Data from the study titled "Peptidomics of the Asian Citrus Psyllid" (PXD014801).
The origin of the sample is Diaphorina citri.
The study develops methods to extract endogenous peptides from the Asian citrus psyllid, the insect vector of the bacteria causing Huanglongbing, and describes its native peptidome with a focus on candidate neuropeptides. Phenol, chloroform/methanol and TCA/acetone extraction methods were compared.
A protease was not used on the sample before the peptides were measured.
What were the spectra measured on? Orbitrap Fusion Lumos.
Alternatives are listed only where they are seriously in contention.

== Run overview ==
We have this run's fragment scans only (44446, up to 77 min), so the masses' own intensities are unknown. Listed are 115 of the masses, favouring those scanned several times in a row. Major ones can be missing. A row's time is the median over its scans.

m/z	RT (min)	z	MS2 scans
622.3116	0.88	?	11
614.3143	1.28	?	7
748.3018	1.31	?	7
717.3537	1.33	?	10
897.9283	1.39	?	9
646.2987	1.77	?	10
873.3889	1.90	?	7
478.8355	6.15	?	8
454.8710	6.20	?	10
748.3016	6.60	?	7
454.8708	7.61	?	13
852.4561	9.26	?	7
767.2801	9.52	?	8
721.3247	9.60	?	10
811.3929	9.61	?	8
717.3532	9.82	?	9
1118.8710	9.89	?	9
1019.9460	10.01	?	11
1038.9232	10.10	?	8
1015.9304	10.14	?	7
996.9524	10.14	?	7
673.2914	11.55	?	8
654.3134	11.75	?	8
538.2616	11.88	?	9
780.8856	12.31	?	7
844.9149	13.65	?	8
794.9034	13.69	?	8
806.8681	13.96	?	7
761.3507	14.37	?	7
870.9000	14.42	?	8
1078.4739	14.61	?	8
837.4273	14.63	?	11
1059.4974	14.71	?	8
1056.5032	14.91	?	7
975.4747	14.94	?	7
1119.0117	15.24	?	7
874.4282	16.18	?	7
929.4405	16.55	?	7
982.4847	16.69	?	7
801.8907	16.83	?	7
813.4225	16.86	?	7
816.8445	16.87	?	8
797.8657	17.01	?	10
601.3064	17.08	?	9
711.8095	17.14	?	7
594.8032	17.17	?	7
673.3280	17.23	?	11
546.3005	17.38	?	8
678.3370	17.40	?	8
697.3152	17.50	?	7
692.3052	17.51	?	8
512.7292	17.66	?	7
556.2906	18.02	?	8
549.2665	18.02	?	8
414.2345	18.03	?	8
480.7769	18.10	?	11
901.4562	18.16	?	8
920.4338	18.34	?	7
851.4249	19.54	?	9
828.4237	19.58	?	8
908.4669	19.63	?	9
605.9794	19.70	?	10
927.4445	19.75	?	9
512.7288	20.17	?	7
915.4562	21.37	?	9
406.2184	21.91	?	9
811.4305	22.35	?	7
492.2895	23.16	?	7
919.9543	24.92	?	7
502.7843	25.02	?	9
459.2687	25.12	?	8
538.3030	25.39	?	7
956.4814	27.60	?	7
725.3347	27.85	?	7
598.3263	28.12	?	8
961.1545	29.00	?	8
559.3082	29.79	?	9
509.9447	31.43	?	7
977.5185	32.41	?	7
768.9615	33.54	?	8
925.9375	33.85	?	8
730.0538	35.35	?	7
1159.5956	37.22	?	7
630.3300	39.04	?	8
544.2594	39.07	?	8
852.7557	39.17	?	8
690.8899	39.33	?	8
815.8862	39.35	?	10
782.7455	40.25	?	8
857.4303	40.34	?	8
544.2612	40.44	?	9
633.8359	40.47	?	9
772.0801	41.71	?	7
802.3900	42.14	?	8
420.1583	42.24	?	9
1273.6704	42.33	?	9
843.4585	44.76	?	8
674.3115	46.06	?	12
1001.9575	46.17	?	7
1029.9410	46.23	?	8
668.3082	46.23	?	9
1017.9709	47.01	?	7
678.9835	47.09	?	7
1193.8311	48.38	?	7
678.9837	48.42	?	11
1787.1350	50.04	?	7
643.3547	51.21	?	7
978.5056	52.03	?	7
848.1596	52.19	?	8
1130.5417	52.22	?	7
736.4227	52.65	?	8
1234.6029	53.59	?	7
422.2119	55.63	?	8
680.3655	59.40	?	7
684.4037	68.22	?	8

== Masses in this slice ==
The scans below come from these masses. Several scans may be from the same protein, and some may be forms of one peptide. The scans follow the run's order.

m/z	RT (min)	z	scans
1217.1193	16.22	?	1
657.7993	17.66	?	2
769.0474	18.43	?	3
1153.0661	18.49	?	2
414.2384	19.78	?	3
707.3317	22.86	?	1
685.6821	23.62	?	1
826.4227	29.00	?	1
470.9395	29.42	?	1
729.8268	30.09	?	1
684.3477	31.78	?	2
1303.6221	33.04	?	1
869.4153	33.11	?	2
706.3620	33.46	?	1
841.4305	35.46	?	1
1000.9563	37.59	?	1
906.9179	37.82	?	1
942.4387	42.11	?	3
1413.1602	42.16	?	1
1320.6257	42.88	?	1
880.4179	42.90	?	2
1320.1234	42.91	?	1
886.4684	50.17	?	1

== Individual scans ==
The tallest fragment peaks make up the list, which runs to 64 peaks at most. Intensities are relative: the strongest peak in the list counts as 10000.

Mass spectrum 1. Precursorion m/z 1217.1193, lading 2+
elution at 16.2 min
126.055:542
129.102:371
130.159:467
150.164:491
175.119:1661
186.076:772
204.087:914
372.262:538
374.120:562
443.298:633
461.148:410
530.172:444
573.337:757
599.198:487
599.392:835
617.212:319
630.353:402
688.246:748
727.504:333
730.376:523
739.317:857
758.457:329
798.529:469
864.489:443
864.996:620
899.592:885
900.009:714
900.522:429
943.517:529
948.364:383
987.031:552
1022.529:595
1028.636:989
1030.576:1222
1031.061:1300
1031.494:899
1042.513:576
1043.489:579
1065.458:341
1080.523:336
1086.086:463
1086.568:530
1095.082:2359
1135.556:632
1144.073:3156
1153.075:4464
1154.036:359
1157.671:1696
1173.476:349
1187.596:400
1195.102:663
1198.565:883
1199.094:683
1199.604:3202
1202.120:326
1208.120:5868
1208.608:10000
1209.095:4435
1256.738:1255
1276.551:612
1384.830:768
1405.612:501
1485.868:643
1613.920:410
Peak assignments: 372.262 (y3), 443.298 (y4), 599.392 (y5), 727.504 (y6), 798.529 (y7), 899.592 (y8), 1028.636 (y9), 1157.671 (y10), 1256.738 (y11), 1384.830 (y12), 1485.868 (y13), 1613.920 (y14), 864.489 (y15^2), 900.009 (y16^2), 943.517 (y17^2), 987.031 (y18^2), 1030.576 (y19^2), 1095.082 (y20^2), 374.120 (b3), 461.148 (b4), 948.364 (b9), 1276.551 (b12), 1405.612 (b13), 1031.494 (b19^2), 1144.073 (b21^2), 129.102 (y1-H2O), 1086.086 (y20-H2O^2), 1086.568 (y20-NH3^2), 530.172 (b5-H2O), 617.212 (b6-H2O), 688.246 (b7-H2O), 1135.556 (b21-NH3^2), 1208.120 (precursor-H2O^2), 1208.608 (precursor-NH3^2), 864.996 (y15^2 isotope)
Match: (+42.01)-SDESSSANQTKVEETAKRAPKK
How sure: very high, 99%

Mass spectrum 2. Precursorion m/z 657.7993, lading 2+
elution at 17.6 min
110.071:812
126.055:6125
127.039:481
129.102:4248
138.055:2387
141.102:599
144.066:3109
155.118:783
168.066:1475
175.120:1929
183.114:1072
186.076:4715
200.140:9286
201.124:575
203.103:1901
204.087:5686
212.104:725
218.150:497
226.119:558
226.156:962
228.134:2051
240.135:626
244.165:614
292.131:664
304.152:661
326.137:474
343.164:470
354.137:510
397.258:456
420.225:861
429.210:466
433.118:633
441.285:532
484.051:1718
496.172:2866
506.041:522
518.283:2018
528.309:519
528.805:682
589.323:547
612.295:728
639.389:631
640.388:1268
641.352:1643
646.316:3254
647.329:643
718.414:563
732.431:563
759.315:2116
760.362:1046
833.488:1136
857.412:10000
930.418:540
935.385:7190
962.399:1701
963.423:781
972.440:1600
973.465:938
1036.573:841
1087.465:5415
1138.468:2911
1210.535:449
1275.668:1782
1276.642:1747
Peak assignments: 175.120 (y1), 420.225 (y4), 646.316 (y6), 760.362 (y7), 857.412 (y8), 429.210 (y8^2), 972.440 (y9), 1087.465 (y10), 228.134 (b2), 343.164 (b3), 326.137 (b3-NH3), 200.140 (a2)
Match: NIDDPNPESGTR
How sure: very high, 99%

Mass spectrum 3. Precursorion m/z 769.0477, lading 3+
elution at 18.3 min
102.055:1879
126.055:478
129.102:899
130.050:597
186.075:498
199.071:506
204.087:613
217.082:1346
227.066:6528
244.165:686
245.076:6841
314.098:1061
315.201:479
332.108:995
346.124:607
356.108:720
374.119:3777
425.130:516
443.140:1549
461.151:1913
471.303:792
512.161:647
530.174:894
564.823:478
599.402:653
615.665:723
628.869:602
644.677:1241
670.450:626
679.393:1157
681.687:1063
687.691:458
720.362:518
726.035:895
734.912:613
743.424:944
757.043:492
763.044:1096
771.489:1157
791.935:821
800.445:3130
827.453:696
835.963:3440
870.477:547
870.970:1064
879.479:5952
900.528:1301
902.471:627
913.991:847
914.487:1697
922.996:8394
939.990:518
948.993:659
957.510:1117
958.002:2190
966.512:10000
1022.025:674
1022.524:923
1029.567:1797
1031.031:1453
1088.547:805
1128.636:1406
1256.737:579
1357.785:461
Against scan 1, this peptide measures about 128.10 Da lighter. The peaks in common include scan 1's b3 and b4. Shifted by that mass: that scan's y3 to 244.165 (y2 here), y4 to 315.201 (y3 here), y6 to 599.402 (y5 here), y8 to 771.489 (y7 here), y9 to 900.528 (y8 here).
Peak assignments: 244.165 (y2), 315.201 (y3), 471.303 (y4), 599.402 (y5), 771.489 (y7), 900.528 (y8), 1029.567 (y9), 1128.636 (y10), 564.823 (y10^2), 1256.737 (y11), 628.869 (y11^2), 1357.785 (y12), 679.393 (y12^2), 743.424 (y13^2), 800.445 (y14^2), 835.963 (y15^2), 879.479 (y16^2), 922.996 (y17^2), 966.512 (y18^2), 644.677 (y18^3), 1031.031 (y19^2), 687.691 (y19^3), 1088.547 (y20^2), 726.035 (y20^3), 130.050 (b1), 245.076 (b2), 374.119 (b3), 461.151 (b4), 129.102 (y1-H2O), 734.912 (y13-NH3^2), 791.935 (y14-NH3^2), 827.453 (y15-NH3^2), 870.477 (y16-H2O^2), 870.970 (y16-NH3^2), 913.991 (y17-H2O^2), 914.487 (y17-NH3^2), 957.510 (y18-H2O^2), 958.002 (y18-NH3^2), 1022.025 (y19-H2O^2), 1022.524 (y19-NH3^2), 227.066 (b2-H2O), 356.108 (b3-H2O), 443.140 (b4-H2O), 530.174 (b5-H2O), 102.055 (a1), 217.082 (a2), 346.124 (a3), 763.044 (precursor-H2O^3), 314.098 (DES-H2O internal), 332.108 (DES internal)
Match: (+42.01)-SDESSSANQTKVEETAKRAPK
How sure: very high, 99%

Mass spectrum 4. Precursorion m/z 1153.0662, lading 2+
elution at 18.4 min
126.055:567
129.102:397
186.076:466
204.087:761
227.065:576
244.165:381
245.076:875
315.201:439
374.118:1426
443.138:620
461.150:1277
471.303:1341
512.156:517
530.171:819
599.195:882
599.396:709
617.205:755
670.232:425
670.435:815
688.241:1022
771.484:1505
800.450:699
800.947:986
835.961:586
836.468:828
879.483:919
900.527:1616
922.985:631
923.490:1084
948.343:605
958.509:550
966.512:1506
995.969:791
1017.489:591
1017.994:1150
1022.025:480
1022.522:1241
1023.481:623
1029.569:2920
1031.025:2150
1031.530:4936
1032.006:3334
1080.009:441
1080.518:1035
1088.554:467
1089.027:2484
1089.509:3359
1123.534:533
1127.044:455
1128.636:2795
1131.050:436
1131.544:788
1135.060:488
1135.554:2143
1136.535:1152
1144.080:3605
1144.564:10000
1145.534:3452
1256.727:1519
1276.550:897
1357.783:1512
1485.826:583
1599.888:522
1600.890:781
Same neutral mass as scan 3, at another charge and at about the same time. The peaks in common include that scan's y12, y14^2, y15^2, y16^2, y17^2, y18^2, y19^2 and y20^2.
Peak assignments: 244.165 (y2), 315.201 (y3), 471.303 (y4), 599.396 (y5), 670.435 (y6), 771.484 (y7), 900.527 (y8), 1029.569 (y9), 1128.636 (y10), 1256.727 (y11), 1357.783 (y12), 1485.826 (y13), 1599.888 (y14), 800.450 (y14^2), 835.961 (y15^2), 879.483 (y16^2), 922.985 (y17^2), 966.512 (y18^2), 1031.025 (y19^2), 1088.554 (y20^2), 245.076 (b2), 374.118 (b3), 461.150 (b4), 948.343 (b9), 1276.550 (b12), 995.969 (b18^2), 1080.009 (b20^2), 129.102 (y1-H2O), 1022.025 (y19-H2O^2), 1022.522 (y19-NH3^2), 227.065 (b2-H2O), 443.138 (b4-H2O), 530.171 (b5-H2O), 617.205 (b6-H2O), 688.241 (b7-H2O), 1144.564 (precursor-NH3^2), 800.947 (y14^2 isotope), 836.468 (y15^2 isotope), 923.490 (y17^2 isotope), 1031.530 (y19^2 isotope), 1080.518 (b20^2 isotope), 1600.890 (y14 isotope)
Match: (+42.01)-SDESSSANQTKVEETAKRAPK
How sure: very high, 99%

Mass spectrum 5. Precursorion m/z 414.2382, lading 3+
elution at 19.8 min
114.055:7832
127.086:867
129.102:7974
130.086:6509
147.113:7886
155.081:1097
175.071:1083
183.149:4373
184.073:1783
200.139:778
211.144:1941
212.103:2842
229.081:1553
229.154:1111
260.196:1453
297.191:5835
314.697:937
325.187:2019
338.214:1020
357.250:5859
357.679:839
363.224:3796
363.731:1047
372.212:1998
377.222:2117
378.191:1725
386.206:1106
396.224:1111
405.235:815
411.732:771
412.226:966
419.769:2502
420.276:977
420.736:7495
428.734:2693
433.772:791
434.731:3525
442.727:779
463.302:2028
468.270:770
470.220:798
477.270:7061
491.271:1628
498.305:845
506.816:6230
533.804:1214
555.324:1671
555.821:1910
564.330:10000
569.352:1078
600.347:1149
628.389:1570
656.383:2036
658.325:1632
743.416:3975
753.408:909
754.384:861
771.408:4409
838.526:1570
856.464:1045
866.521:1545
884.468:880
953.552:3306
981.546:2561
Peak assignments: 147.113 (y1), 260.196 (y2), 357.250 (y3), 463.302 (y8^2), 506.816 (y9^2), 338.214 (y9^3), 564.330 (y10^2), 114.055 (b1), 229.081 (b2), 129.102 (y1-H2O), 130.086 (y1-NH3), 498.305 (y9-NH3^2), 555.324 (y10-H2O^2), 555.821 (y10-NH3^2), 325.187 (NIP internal)
Match: (+42.01)-ADSGKRNIPIK
How sure: very high, 98%

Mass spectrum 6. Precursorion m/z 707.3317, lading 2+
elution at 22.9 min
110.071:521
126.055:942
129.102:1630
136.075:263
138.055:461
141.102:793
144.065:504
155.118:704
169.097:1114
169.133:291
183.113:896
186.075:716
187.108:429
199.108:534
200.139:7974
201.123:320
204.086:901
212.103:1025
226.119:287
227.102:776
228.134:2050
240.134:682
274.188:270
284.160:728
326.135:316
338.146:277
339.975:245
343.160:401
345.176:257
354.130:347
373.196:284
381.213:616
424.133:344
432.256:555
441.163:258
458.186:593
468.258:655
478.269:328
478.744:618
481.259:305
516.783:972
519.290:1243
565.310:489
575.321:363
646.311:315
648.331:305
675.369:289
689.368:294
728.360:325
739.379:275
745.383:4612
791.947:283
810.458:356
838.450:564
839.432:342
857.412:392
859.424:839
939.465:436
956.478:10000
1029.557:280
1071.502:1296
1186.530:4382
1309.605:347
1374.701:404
Relative to scan 2, the neutral mass is about 99.06 Da heavier. The peaks in common include that scan's b2 and b3. Shifted by that mass: that scan's y1 to 274.188 (y2 here), y4 to 519.290 (y5 here), y6 to 745.383 (y7 here), y7 to 859.424 (y8 here), y8 to 956.478 (y9 here).
Peak assignments: 274.188 (y2), 432.256 (y4), 519.290 (y5), 648.331 (y6), 745.383 (y7), 373.196 (y7^2), 859.424 (y8), 956.478 (y9), 478.744 (y9^2), 1071.502 (y10), 1186.530 (y11), 228.134 (b2), 343.160 (b3), 458.186 (b4), 728.360 (y7-NH3), 326.135 (b3-NH3), 441.163 (b4-NH3), 200.139 (a2), 199.108 (PE-CO internal), 212.103 (PN internal), 227.102 (PE internal)
Match: NIDDPNPESGTRV
How sure: very high, 99%

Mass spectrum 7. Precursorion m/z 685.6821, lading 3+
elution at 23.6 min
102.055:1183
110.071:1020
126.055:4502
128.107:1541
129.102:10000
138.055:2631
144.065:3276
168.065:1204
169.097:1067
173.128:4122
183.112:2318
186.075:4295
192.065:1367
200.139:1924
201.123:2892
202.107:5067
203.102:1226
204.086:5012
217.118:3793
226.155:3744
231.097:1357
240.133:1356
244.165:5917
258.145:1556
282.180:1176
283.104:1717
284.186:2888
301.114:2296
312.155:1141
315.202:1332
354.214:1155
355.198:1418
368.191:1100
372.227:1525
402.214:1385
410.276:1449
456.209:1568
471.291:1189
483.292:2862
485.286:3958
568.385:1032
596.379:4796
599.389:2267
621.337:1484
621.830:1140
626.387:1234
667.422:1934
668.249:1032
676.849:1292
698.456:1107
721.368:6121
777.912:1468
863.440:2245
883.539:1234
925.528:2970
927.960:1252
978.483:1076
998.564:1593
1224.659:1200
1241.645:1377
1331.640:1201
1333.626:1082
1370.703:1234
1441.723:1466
Peak assignments: 244.165 (y2), 372.227 (y3), 471.291 (y4), 599.389 (y5), 698.456 (y6), 883.539 (y8), 998.564 (y9), 1241.645 (y11), 621.337 (y11^2), 1370.703 (y12), 1441.723 (y13), 721.368 (y13^2), 777.912 (y14^2), 863.440 (y16^2), 927.960 (y17^2), 978.483 (y18^2), 201.123 (b2), 129.102 (y1-H2O), 226.155 (y2-H2O), 354.214 (y3-H2O), 355.198 (y3-NH3), 676.849 (y12-H2O^2), 183.112 (b2-H2O), 312.155 (b3-H2O), 173.128 (a2), 283.104 (EGN-H2O internal), 301.114 (EGN internal), 102.055 (imm E)
Match: VTEGNIAENEDNAVKVQPK
How sure: very high, 99%

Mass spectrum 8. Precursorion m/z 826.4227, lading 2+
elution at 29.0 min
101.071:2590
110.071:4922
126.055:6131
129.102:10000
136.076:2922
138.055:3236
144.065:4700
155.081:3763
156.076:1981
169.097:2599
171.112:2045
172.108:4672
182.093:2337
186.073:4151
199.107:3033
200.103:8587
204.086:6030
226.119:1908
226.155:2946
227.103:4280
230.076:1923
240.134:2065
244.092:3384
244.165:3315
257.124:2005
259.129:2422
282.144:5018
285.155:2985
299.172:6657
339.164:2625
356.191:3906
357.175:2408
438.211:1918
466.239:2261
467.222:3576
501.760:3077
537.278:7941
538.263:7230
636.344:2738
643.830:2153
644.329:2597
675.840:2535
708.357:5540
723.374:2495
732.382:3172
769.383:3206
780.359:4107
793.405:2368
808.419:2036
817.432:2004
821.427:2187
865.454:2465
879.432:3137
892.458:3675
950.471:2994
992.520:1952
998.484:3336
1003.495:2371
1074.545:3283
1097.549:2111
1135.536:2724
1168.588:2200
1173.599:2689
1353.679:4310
Peak assignments: 769.383 (y7), 998.484 (y9), 1097.549 (y10), 1168.588 (y11), 1353.679 (y13), 200.103 (b2), 299.172 (b3), 356.191 (b4), 879.432 (y8-H2O), 182.093 (b2-H2O), 282.144 (b3-NH3), 339.164 (b4-NH3), 466.239 (b5-H2O), 467.222 (b5-NH3), 537.278 (b6-H2O), 538.263 (b6-NH3), 636.344 (b7-H2O), 865.454 (b9-H2O), 1003.495 (b10-NH3), 501.760 (b10-H2O^2), 1074.545 (b11-NH3), 1173.599 (b12-NH3), 643.830 (b13-H2O^2), 644.329 (b13-NH3^2), 708.357 (b14-H2O^2), 101.071 (a1), 172.108 (a2), 171.112 (AV internal), 244.092 (NE internal), 257.124 (GQA internal), 285.155 (VGQ internal), 357.175 (NEL internal), 438.211 (TQHA internal), 110.071 (imm H)
Match: QAVGQAVTQHAVNELS
How sure: high, 90%

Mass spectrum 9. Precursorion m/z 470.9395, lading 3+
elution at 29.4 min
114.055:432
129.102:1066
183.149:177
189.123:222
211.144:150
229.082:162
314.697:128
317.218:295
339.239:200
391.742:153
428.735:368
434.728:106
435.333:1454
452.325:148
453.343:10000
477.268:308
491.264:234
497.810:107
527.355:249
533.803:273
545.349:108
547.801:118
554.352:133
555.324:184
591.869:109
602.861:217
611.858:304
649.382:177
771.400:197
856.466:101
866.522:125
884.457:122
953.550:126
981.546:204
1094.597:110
Compared with scan 5, the neutral mass is about 170.10 Da heavier. Recurring here: that scan's b1 and b2. Moved by the same mass, divided by the ion's charge: that scan's y1 to 317.218 (y3 here), y3 to 527.355 (y5 here), y9^2 to 591.869 (y11^2 here), y10^2 to 649.382 (y12^2 here).
Peak assignments: 189.123 (y2), 317.218 (y3), 527.355 (y5), 591.869 (y11^2), 649.382 (y12^2), 114.055 (b1), 229.082 (b2), 884.457 (b8), 491.264 (b9^2), 1094.597 (b10), 547.801 (b10^2), 856.466 (a8)
Match: (+42.01)-ADSGKRNIPIKLG
How sure: high, 90%

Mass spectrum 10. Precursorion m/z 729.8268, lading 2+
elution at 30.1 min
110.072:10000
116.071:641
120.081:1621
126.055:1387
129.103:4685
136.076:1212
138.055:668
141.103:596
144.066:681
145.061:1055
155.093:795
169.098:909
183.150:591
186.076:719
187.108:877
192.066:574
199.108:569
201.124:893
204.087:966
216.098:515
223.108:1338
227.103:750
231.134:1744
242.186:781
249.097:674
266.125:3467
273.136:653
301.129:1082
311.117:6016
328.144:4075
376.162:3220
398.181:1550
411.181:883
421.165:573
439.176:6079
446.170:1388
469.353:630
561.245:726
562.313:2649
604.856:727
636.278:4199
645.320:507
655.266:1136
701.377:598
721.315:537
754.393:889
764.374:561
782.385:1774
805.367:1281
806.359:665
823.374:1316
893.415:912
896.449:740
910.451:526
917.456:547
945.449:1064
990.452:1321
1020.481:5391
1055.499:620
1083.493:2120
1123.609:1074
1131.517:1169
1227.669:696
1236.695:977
Peak assignments: 376.162 (y3), 636.278 (y5), 1020.481 (y9), 311.117 (b2), 439.176 (b3), 823.374 (b7), 1083.493 (b9), 1131.517 (y10-NH3), 421.165 (b3-H2O), 805.367 (b7-H2O), 411.181 (a3), 1055.499 (a9), 721.315 (precursor-NH3^2), 201.124 (SL internal), 266.125 (HQ internal), 273.136 (YH-CO internal), 301.129 (YH internal), 398.181 (PYH internal), 561.245 (PYHY internal), 645.320 (PSSLPY internal), 110.072 (imm H), 136.076 (imm Y)
Match: (+42.01)-MHQPSSLPYHYG
How sure: high, 90%

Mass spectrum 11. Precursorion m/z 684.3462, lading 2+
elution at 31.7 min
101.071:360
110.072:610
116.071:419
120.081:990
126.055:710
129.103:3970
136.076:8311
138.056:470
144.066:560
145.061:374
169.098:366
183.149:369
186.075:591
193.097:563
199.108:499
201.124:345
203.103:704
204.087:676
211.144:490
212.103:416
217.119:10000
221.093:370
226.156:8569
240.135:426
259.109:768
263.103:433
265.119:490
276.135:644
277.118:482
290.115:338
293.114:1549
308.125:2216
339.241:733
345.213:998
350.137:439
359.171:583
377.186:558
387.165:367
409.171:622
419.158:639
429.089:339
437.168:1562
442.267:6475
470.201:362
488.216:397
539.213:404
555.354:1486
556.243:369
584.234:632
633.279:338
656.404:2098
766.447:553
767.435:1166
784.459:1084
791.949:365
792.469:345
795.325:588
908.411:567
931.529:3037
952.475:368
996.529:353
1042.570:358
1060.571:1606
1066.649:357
Peak assignments: 217.119 (y2), 345.213 (y3), 442.267 (y4), 555.354 (y5), 656.404 (y6), 784.459 (y7), 931.529 (y8), 1060.571 (y9), 145.061 (b2), 308.125 (b3), 437.168 (b4), 584.234 (b5), 199.108 (y2-H2O), 766.447 (y7-H2O), 767.435 (y7-NH3), 290.115 (b3-H2O), 419.158 (b4-H2O), 908.411 (b8-H2O), 409.171 (a4), 556.243 (a5), 183.149 (LP-CO internal), 193.097 (GY-CO internal), 211.144 (LP internal), 221.093 (GY internal), 226.156 (PK internal), 259.109 (EF-H2O internal), 265.119 (YE-CO internal), 276.135 (FQ internal), 277.118 (EF internal), 293.114 (YE internal), 339.241 (LPK internal), 350.137 (GYE internal), 359.171 (FQT-H2O internal), 377.186 (FQT internal), 101.071 (imm Q), 120.081 (imm F), 136.076 (imm Y)
Match: SGYEFQTLPKPT
How sure: very high, 99%

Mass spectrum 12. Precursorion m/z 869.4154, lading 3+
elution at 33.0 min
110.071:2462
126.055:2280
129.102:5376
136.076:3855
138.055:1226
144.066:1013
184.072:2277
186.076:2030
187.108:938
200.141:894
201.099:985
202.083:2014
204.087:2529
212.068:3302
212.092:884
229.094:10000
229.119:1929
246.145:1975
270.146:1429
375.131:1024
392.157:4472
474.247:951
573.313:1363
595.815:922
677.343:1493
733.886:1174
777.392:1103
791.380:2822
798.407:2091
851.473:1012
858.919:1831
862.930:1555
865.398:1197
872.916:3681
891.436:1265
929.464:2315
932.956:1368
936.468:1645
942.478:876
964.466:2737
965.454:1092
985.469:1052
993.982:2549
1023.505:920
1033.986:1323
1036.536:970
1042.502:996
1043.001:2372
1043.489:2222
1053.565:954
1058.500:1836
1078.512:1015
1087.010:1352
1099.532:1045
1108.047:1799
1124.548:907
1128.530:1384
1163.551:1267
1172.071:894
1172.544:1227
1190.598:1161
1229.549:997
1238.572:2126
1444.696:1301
Peak assignments: 246.145 (y2), 1108.047 (y20^2), 229.094 (b2), 392.157 (b3), 865.398 (b7), 964.466 (b8), 1444.696 (b13), 791.380 (b14^2), 872.916 (b15^2), 929.464 (b16^2), 993.982 (b17^2), 1058.500 (b18^2), 1087.010 (b19^2), 229.119 (y2-NH3), 1099.532 (y20-NH3^2), 212.068 (b2-NH3), 375.131 (b3-NH3), 985.469 (b17-NH3^2), 1128.530 (b20-H2O^2), 1172.544 (b21-NH3^2), 1229.549 (b22-NH3^2), 201.099 (a2), 936.468 (a8), 184.072 (SN-H2O internal), 202.083 (SN internal), 474.247 (PGYR internal), 573.313 (PGYRV internal), 110.071 (imm H), 136.076 (imm Y)
Match: NNYPGYRVPPGTQHYIEEGTSNL
How sure: very high, 99%

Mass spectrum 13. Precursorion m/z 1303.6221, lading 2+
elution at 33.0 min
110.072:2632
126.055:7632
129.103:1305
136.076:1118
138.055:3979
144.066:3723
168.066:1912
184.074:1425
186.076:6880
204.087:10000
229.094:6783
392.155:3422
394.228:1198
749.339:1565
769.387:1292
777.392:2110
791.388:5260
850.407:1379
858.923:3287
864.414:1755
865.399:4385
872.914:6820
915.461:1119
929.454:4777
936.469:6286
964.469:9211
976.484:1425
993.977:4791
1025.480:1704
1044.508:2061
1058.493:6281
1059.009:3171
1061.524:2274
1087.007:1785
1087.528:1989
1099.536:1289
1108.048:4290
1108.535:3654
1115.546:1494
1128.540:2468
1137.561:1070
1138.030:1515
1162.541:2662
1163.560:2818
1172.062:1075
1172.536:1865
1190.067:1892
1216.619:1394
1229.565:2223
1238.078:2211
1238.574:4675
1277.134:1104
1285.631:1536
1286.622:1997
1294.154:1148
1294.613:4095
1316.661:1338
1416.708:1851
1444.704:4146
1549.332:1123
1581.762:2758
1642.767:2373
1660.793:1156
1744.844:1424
The same neutral mass as scan 12, in a different charge state and at about the same time. Shared peaks include scan 12's b13, b14^2, b15^2, b16^2, b17^2, b18^2, b19^2 and y20^2.
Peak assignments: 749.339 (y7), 1025.480 (y9), 1162.541 (y10), 1642.767 (y15), 1108.048 (y20^2), 229.094 (b2), 392.155 (b3), 865.399 (b7), 964.469 (b8), 1061.524 (b9), 1316.661 (b12), 1444.704 (b13), 1581.762 (b14), 791.388 (b14^2), 1744.844 (b15), 872.914 (b15^2), 929.454 (b16^2), 993.977 (b17^2), 1058.493 (b18^2), 1087.007 (b19^2), 1238.078 (b22^2), 1099.536 (y20-NH3^2), 1044.508 (b9-NH3), 864.414 (b15-NH3^2), 1128.540 (b20-H2O^2), 1172.062 (b21-H2O^2), 1172.536 (b21-NH3^2), 1229.565 (b22-NH3^2), 936.469 (a8), 1416.708 (a13), 1294.613 (precursor-H2O^2), 110.072 (imm H), 136.076 (imm Y), 1238.574 (b22^2 isotope)
Match: NNYPGYRVPPGTQHYIEEGTSNL
How sure: very high, 99%

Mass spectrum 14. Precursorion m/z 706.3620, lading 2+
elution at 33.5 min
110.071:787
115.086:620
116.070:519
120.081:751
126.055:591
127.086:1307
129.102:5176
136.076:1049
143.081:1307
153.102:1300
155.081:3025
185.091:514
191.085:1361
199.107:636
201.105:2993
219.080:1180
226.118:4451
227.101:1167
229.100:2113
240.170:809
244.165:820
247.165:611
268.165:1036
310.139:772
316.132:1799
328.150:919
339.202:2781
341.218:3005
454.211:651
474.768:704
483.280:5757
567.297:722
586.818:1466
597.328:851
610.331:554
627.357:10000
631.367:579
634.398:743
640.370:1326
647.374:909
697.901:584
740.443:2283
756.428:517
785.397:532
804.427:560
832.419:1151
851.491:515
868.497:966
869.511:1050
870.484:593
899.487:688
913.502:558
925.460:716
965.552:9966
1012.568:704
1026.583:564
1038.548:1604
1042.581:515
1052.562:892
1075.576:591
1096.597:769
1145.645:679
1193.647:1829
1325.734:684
Peak assignments: 627.357 (y5), 740.443 (y6), 868.497 (y7), 965.552 (y8), 483.280 (y8^2), 1096.597 (y9), 1193.647 (y10), 597.328 (y10^2), 219.080 (b2), 316.132 (b3), 610.331 (y5-NH3), 474.768 (y8-NH3^2), 191.085 (a2), 339.202 (PQI internal), 454.211 (PMPQ internal), 567.297 (PMPQI internal)
Match: SMPMPQIPQRVQ
How sure: very high, 99%

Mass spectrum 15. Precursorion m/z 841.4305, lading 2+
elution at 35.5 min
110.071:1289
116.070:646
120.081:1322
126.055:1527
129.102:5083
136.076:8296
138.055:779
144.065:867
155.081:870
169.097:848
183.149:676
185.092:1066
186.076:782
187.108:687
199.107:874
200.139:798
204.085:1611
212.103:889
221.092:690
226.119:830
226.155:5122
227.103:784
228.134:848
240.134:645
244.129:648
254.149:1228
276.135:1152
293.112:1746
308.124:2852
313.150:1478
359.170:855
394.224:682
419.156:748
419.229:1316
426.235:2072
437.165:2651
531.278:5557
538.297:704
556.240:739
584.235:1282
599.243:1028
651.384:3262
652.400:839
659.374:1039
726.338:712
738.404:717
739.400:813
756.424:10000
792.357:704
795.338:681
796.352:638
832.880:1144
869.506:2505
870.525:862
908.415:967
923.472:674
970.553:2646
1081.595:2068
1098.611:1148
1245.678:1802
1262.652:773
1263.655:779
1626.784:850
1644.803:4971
Against scan 11, this peptide measures about 314.17 Da heavier. Shared peaks include that scan's b3, b4 and b5. Shifted by that mass: scan 11's y2 to 531.278 (y5 here), y3 to 659.374 (y6 here), y4 to 756.424 (y7 here), y5 to 869.506 (y8 here), y6 to 970.553 (y9 here).
Peak assignments: 531.278 (y5), 659.374 (y6), 756.424 (y7), 869.506 (y8), 970.553 (y9), 1098.611 (y10), 1245.678 (y11), 308.124 (b3), 437.165 (b4), 584.235 (b5), 738.404 (y7-H2O), 739.400 (y7-NH3), 1081.595 (y10-NH3), 419.156 (b4-H2O), 795.338 (b7-H2O), 908.415 (b8-H2O), 556.240 (a5), 199.107 (PT internal), 200.139 (NL-CO internal), 221.092 (GY internal), 226.155 (PK internal), 228.134 (NL internal), 276.135 (FQ internal), 293.112 (YE internal), 313.150 (PTN internal), 426.235 (PTNL internal), 538.297 (PKPTN internal), 651.384 (PKPTNL internal), 120.081 (imm F), 136.076 (imm Y)
Match: SGYEFQTLPKPTNLS
How sure: very high, 99%

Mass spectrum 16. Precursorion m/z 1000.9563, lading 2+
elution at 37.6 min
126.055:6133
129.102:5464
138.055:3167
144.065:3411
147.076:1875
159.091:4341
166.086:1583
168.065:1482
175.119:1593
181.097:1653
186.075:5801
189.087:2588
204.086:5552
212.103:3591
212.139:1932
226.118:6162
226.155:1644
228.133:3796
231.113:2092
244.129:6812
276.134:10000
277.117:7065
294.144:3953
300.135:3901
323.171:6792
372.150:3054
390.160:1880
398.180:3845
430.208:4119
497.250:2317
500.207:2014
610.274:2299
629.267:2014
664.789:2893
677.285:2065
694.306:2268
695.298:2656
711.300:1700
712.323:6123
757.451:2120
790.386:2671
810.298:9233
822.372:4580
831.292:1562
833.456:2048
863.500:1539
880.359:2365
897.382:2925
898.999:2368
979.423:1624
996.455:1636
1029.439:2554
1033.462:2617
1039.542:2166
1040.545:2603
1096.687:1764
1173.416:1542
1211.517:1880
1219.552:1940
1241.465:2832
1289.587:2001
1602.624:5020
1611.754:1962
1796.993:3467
Peak assignments: 166.086 (y1), 294.144 (y2), 790.386 (y6), 1289.587 (y11), 1611.754 (y14), 189.087 (b2), 390.160 (b4), 712.323 (b7), 1211.517 (b12), 276.134 (y2-H2O), 277.117 (y2-NH3), 372.150 (b4-H2O), 694.306 (b7-H2O), 695.298 (b7-NH3), 323.171 (PPQ internal), 398.180 (PNW internal), 497.250 (PNWV internal), 500.207 (PSNSN internal), 159.091 (imm W)
Match: TSSNPPQPSNSNPNWVQF
How sure: high, 90%

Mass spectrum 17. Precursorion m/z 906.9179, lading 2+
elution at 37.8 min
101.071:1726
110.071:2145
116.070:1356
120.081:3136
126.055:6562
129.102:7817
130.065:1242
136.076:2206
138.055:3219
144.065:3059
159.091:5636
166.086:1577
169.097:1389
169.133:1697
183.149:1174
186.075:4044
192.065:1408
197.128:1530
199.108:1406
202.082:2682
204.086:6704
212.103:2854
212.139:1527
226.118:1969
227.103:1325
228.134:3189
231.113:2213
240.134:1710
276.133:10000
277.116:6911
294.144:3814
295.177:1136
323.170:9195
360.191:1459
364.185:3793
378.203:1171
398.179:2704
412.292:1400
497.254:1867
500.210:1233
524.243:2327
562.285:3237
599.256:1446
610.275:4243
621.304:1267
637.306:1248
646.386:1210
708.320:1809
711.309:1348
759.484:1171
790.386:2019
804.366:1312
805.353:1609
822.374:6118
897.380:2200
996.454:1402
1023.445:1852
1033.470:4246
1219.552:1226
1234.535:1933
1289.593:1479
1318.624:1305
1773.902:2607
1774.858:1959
Against scan 16, the neutral mass is about 188.08 Da lighter. Recurring here: that scan's y1, y2, y6 and y11. Moved by the same mass: scan 16's b4 to 202.082 (b2 here), b7 to 524.243 (b5 here), b12 to 1023.445 (b10 here).
Peak assignments: 166.086 (y1), 294.144 (y2), 790.386 (y6), 1289.593 (y11), 202.082 (b2), 524.243 (b5), 621.304 (b6), 708.320 (b7), 822.374 (b8), 1023.445 (b10), 1234.535 (b12), 276.133 (y2-H2O), 277.116 (y2-NH3), 804.366 (b8-H2O), 805.353 (b8-NH3), 323.170 (PPQ internal), 398.179 (PNW internal), 497.254 (PNWV internal), 500.210 (PSNSN internal), 101.071 (imm Q), 120.081 (imm F), 159.091 (imm W)
Match: SNPPQPSNSNPNWVQF
How sure: very high, 99%

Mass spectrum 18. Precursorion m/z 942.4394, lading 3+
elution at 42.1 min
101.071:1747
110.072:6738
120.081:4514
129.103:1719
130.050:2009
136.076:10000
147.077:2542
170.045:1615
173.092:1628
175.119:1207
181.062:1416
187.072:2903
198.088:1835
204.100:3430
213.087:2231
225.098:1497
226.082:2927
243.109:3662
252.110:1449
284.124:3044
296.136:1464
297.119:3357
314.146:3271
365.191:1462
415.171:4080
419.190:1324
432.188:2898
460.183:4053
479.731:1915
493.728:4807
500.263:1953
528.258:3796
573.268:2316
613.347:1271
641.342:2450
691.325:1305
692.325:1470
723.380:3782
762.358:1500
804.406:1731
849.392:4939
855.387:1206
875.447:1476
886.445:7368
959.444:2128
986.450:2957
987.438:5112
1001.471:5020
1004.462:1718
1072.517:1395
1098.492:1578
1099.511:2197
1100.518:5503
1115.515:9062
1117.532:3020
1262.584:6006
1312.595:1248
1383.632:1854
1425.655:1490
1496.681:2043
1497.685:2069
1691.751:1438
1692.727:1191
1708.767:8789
Peak assignments: 147.077 (y1), 204.100 (y2), 723.380 (y6), 886.445 (y7), 1001.471 (y8), 1115.515 (y9), 1262.584 (y10), 1425.655 (y11), 1496.681 (y12), 1708.767 (y14), 243.109 (b2), 314.146 (b3), 1004.462 (b8), 130.050 (y1-NH3), 187.072 (y2-NH3), 1098.492 (y9-NH3), 1691.751 (y14-NH3), 225.098 (b2-H2O), 226.082 (b2-NH3), 296.136 (b3-H2O), 297.119 (b3-NH3), 460.183 (b4-NH3), 573.268 (b5-NH3), 849.392 (b7-H2O), 986.450 (b8-H2O), 987.438 (b8-NH3), 493.728 (b8-H2O^2), 1100.518 (b9-NH3), 1312.595 (b11-NH3), 1383.632 (b12-NH3), 692.325 (b12-NH3^2), 101.071 (a1), 213.087 (PD internal), 252.110 (NH internal), 284.124 (PDA internal), 365.191 (NHI internal), 415.171 (YNH internal), 528.258 (LYNH internal), 110.072 (imm H), 120.081 (imm F), 136.076 (imm Y), 1497.685 (y12 isotope)
Match: QNAYLYNHIPDAYFNDYSRYLGQ
How sure: very high, 99%

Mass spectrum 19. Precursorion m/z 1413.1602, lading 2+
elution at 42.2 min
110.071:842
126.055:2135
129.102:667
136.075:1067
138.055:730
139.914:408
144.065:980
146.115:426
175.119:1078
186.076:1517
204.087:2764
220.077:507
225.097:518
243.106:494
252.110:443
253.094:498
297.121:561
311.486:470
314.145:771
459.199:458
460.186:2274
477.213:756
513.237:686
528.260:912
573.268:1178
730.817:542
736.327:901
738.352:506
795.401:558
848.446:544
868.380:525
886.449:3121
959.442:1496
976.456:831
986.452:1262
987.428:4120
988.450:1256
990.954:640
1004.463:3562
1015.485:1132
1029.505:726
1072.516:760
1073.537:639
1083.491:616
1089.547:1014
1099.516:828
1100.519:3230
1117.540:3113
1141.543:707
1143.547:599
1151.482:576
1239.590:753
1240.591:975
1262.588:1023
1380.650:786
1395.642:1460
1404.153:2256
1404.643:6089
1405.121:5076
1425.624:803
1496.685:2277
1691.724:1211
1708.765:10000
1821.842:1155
The same neutral mass as scan 18, at another charge and at about the same time. Shared peaks include that scan's b2, b3, b8, y7, y10, y11, y12 and y14.
Peak assignments: 886.449 (y7), 1262.588 (y10), 1425.624 (y11), 1496.685 (y12), 1708.765 (y14), 1821.842 (y15), 243.106 (b2), 314.145 (b3), 477.213 (b4), 1004.463 (b8), 1117.540 (b9), 1691.724 (y14-NH3), 225.097 (b2-H2O), 297.121 (b3-NH3), 459.199 (b4-H2O), 460.186 (b4-NH3), 573.268 (b5-NH3), 736.327 (b6-NH3), 986.452 (b8-H2O), 987.428 (b8-NH3), 1099.516 (b9-H2O), 1100.519 (b9-NH3), 1089.547 (a9), 1404.153 (precursor-H2O^2), 1404.643 (precursor-NH3^2), 252.110 (NH internal), 528.260 (LYNH internal), 110.071 (imm H), 136.075 (imm Y)
Match: QNAYLYNHIPDAYFNDYSRYLGQ
How sure: high, 90%

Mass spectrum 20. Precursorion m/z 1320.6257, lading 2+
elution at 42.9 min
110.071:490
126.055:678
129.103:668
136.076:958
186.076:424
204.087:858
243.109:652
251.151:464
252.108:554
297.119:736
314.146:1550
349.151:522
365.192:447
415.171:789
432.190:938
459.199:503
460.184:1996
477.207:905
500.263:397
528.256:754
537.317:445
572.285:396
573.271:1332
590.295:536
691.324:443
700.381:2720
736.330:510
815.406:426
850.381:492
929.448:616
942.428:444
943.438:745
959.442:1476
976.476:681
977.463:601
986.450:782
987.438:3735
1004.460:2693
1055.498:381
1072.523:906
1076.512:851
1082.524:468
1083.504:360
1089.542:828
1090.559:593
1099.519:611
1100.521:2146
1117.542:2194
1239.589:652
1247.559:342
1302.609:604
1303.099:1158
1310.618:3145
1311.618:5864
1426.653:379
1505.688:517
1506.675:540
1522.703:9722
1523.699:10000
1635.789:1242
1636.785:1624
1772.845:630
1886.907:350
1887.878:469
Relative to scan 18, this peptide measures about 185.06 Da lighter. Shared peaks include scan 18's b2, b3 and b8. Shifted by that mass: scan 18's y12 to 1311.618 (y10 here), y14 to 1523.699 (y12 here).
Peak assignments: 1311.618 (y10), 1426.653 (y11), 1523.699 (y12), 1636.785 (y13), 1887.878 (y15), 1082.524 (y17^2), 243.109 (b2), 314.146 (b3), 477.207 (b4), 590.295 (b5), 1004.460 (b8), 1117.542 (b9), 1505.688 (y12-H2O), 1506.675 (y12-NH3), 1247.559 (y20-H2O^2), 297.119 (b3-NH3), 459.199 (b4-H2O), 460.184 (b4-NH3), 572.285 (b5-H2O), 573.271 (b5-NH3), 736.330 (b6-NH3), 850.381 (b7-NH3), 986.450 (b8-H2O), 987.438 (b8-NH3), 1099.519 (b9-H2O), 1100.521 (b9-NH3), 251.151 (HI internal), 252.108 (NH internal), 349.151 (NAY internal), 365.192 (NHI internal), 528.256 (LYNH internal), 110.071 (imm H), 136.076 (imm Y)
Match: QNAYLYNHIPDAYFNDYSRYL
How sure: high, 90%

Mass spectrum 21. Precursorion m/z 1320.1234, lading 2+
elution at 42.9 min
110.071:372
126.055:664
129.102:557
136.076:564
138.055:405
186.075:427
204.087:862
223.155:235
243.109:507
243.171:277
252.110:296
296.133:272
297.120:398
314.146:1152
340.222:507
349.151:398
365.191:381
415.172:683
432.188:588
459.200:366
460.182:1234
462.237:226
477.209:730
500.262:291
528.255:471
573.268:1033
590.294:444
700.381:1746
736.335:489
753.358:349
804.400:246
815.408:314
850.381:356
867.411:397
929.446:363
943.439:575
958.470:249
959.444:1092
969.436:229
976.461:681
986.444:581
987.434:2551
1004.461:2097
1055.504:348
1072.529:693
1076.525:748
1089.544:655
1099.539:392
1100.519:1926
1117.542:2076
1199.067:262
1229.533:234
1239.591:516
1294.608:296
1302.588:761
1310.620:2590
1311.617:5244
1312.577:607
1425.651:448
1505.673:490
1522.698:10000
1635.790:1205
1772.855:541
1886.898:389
Compared with scan 20, this peptide measures about 1.00 Da lighter. Shared peaks include scan 20's b2, b3, b4, b5, b8 and b9. Moved by the same mass: scan 20's y10 to 1310.620, y11 to 1425.651, y12 to 1522.698, y13 to 1635.790, y15 to 1886.898.
Peak assignments: 700.381 (y5), 815.408 (y6), 929.446 (y7), 1076.525 (y8), 1239.591 (y9), 1310.620 (y10), 1425.651 (y11), 1522.698 (y12), 1635.790 (y13), 1772.855 (y14), 1886.898 (y15), 1199.067 (y19^2), 243.109 (b2), 314.146 (b3), 477.209 (b4), 590.294 (b5), 753.358 (b6), 867.411 (b7), 1004.461 (b8), 1117.542 (b9), 1505.673 (y12-NH3), 296.133 (b3-H2O), 297.120 (b3-NH3), 459.200 (b4-H2O), 460.182 (b4-NH3), 573.268 (b5-NH3), 736.335 (b6-NH3), 850.381 (b7-NH3), 986.444 (b8-H2O), 987.434 (b8-NH3), 1099.539 (b9-H2O), 1100.519 (b9-NH3), 1312.577 (b11-NH3), 976.461 (a8), 1089.544 (a9), 1311.617 (precursor-NH3^2), 252.110 (NH internal), 349.151 (NAY internal), 365.191 (NHI internal), 415.172 (YNH internal), 462.237 (NAYL internal), 528.255 (LYNH internal), 110.071 (imm H), 136.076 (imm Y)
Match: QNAYLYNHIPDAYFNDYSRYL-(-0.98)
How sure: very high, 99%

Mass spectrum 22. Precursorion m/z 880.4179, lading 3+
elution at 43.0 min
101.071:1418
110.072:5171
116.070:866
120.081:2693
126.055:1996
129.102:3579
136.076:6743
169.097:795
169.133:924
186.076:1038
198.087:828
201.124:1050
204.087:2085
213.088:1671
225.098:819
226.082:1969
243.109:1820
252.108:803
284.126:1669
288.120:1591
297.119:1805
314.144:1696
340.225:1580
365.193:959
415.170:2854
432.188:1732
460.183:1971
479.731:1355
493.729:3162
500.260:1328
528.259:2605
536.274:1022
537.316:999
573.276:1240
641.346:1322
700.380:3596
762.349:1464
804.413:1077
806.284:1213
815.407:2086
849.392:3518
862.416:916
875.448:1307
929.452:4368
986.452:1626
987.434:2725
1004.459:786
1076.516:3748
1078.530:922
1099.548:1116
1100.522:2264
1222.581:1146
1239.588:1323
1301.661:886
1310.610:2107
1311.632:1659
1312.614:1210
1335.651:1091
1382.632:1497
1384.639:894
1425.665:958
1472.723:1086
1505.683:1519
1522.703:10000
The same neutral mass as scan 21, in a different charge state and at about the same time. Recurring here: scan 21's y5, y6, y7, y8, y9, y10, y11 and y12.
Peak assignments: 537.316 (y4), 700.380 (y5), 815.407 (y6), 929.452 (y7), 1076.516 (y8), 1239.588 (y9), 1310.610 (y10), 1425.665 (y11), 1522.703 (y12), 243.109 (b2), 314.144 (b3), 1004.459 (b8), 1505.683 (y12-NH3), 225.098 (b2-H2O), 226.082 (b2-NH3), 297.119 (b3-NH3), 460.183 (b4-NH3), 573.276 (b5-NH3), 849.392 (b7-H2O), 986.452 (b8-H2O), 987.434 (b8-NH3), 493.729 (b8-H2O^2), 1099.548 (b9-H2O), 1100.522 (b9-NH3), 1311.632 (b11-H2O), 1312.614 (b11-NH3), 101.071 (a1), 213.088 (PD internal), 252.108 (NH internal), 284.126 (PDA internal), 365.193 (NHI internal), 528.259 (LYNH internal), 110.072 (imm H), 120.081 (imm F), 136.076 (imm Y)
Match: QNAYLYNHIPDAYFNDYSRYL-(-0.98)
How sure: very high, 99%

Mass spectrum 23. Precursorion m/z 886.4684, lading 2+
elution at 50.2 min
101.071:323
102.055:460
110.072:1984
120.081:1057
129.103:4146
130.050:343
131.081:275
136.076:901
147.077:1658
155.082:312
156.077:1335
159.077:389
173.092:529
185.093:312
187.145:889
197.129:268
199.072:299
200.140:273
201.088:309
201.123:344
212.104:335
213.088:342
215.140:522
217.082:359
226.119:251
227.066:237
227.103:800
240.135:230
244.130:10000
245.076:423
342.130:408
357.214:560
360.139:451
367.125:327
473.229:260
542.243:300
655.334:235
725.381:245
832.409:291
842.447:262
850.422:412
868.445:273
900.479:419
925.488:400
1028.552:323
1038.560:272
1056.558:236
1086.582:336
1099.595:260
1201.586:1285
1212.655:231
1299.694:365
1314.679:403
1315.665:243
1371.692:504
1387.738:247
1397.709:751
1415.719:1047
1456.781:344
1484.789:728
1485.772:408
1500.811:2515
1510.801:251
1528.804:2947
Peak assignments: 147.077 (y1), 244.130 (y2), 357.214 (y3), 1028.552 (y8), 1099.595 (y9), 1299.694 (y11), 360.139 (b3), 473.229 (b4), 900.479 (b8), 1201.586 (b10), 1314.679 (b11), 1415.719 (b12), 1528.804 (b13), 130.050 (y1-NH3), 226.119 (y2-H2O), 227.103 (b2-H2O), 342.130 (b3-H2O), 542.243 (b5-H2O), 655.334 (b6-H2O), 1397.709 (b12-H2O), 1510.801 (b13-H2O), 1500.811 (a13), 187.145 (LT-CO internal), 197.129 (LT-H2O internal), 199.072 (TD-H2O internal), 201.123 (IS internal), 215.140 (LT internal), 217.082 (TD internal), 101.071 (imm Q)
Match: (+42.01)-TTDISLARWDLTLPQ
How sure: very high, 99%

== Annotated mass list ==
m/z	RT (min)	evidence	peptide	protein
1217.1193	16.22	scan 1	(+42.01)-SDESSSANQTKVEETAKRAPKK	Nucleolin (A0A3Q0J3Y4)
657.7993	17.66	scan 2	NIDDPNPESGTR	Uncharacterized protein LOC103513319 (A0A1S3D806)
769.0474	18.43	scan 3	(+42.01)-SDESSSANQTKVEETAKRAPK	Nucleolin (A0A3Q0J3Y4)
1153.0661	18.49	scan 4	(+42.01)-SDESSSANQTKVEETAKRAPK	Nucleolin (A0A3Q0J3Y4)
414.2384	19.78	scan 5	(+42.01)-ADSGKRNIPIK	Alpha-crystallin B chain (A0A1S4EMS5)
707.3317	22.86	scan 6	NIDDPNPESGTRV	Uncharacterized protein LOC103513319 (A0A1S3D806)
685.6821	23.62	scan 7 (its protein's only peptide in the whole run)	VTEGNIAENEDNAVKVQPK	Signal recognition particle subunit SRP68 (A0A1S4EAW6) (rests on one peptide)
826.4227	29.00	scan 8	QAVGQAVTQHAVNELS	dynamin GTPase (A0A3Q0ISF9)
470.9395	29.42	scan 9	(+42.01)-ADSGKRNIPIKLG	Alpha-crystallin B chain (A0A1S4EMS5)
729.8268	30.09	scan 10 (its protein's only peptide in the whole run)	(+42.01)-MHQPSSLPYHYG	Protein transport protein Sec24A isoform X1 (A0A1S4E6Q8) (rests on one peptide)
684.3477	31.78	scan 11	SGYEFQTLPKPT	Pollen-specific leucine-rich repeat extensin-like protein 2 (A0A3Q0IJE5)
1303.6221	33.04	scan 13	NNYPGYRVPPGTQHYIEEGTSNL	Pollen-specific leucine-rich repeat extensin-like protein 2 (A0A3Q0IJE5)
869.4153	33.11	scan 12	NNYPGYRVPPGTQHYIEEGTSNL	Pollen-specific leucine-rich repeat extensin-like protein 2 (A0A3Q0IJE5)
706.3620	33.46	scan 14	SMPMPQIPQRVQ	dynamin GTPase (A0A3Q0ISF9)
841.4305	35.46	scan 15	SGYEFQTLPKPTNLS	Pollen-specific leucine-rich repeat extensin-like protein 2 (A0A3Q0IJE5)
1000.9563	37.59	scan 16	TSSNPPQPSNSNPNWVQF	NECAP-like protein CG9132 isoform X1 (A0A1S3DG10)
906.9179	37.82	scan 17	SNPPQPSNSNPNWVQF	NECAP-like protein CG9132 isoform X1 (A0A1S3DG10)
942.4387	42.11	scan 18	QNAYLYNHIPDAYFNDYSRYLGQ	Prohormone-2-like (A0A3Q0IS93)
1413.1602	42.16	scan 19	QNAYLYNHIPDAYFNDYSRYLGQ	Prohormone-2-like (A0A3Q0IS93)
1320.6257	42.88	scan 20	QNAYLYNHIPDAYFNDYSRYL	Prohormone-2-like (A0A3Q0IS93)
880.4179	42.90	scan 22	QNAYLYNHIPDAYFNDYSRYL-(-0.98)	Prohormone-2-like (A0A3Q0IS93)
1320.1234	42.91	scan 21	QNAYLYNHIPDAYFNDYSRYL-(-0.98)	Prohormone-2-like (A0A3Q0IS93)
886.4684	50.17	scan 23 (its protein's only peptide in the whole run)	(+42.01)-TTDISLARWDLTLPQ	Spectrin beta chain (A0A1S3CZ92) (rests on one peptide)

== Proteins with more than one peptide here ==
- Scans 1, 3 and 4: 2 peptides of Nucleolin (LOC103514540, A0A3Q0J3Y4). These scans cover residues 2-23 of its 158 residues.
- Scans 2 and 6: 2 peptides of Uncharacterized protein LOC103513319 (LOC103513319, A0A1S3D806). These scans cover residues 49-61 of its 115 residues.
- Scans 5 and 9: 2 peptides of Alpha-crystallin B chain (LOC103518597, A0A1S4EMS5). These scans cover residues 2-14 of its 194 residues.
- Scans 8 and 14: 2 peptides of dynamin GTPase (LOC103506794, A0A3Q0ISF9). These scans cover residues 830-857 of its 865 residues.
- Scans 11, 12, 13 and 15: 3 peptides of Pollen-specific leucine-rich repeat extensin-like protein 2 (LOC103505110, A0A3Q0IJE5). These scans cover residues 28-42 and 174-196 of its 196 residues.
- Scans 16 and 17: 2 peptides of NECAP-like protein CG9132 isoform X1 (LOC103517855, A0A1S3DG10). These scans cover residues 234-251 of its 251 residues.
- Scans 18, 19, 20, 21 and 22: 2 peptides of Prohormone-2-like (LOC103508851, A0A3Q0IS93). These scans cover residues 109-131 of its 292 residues.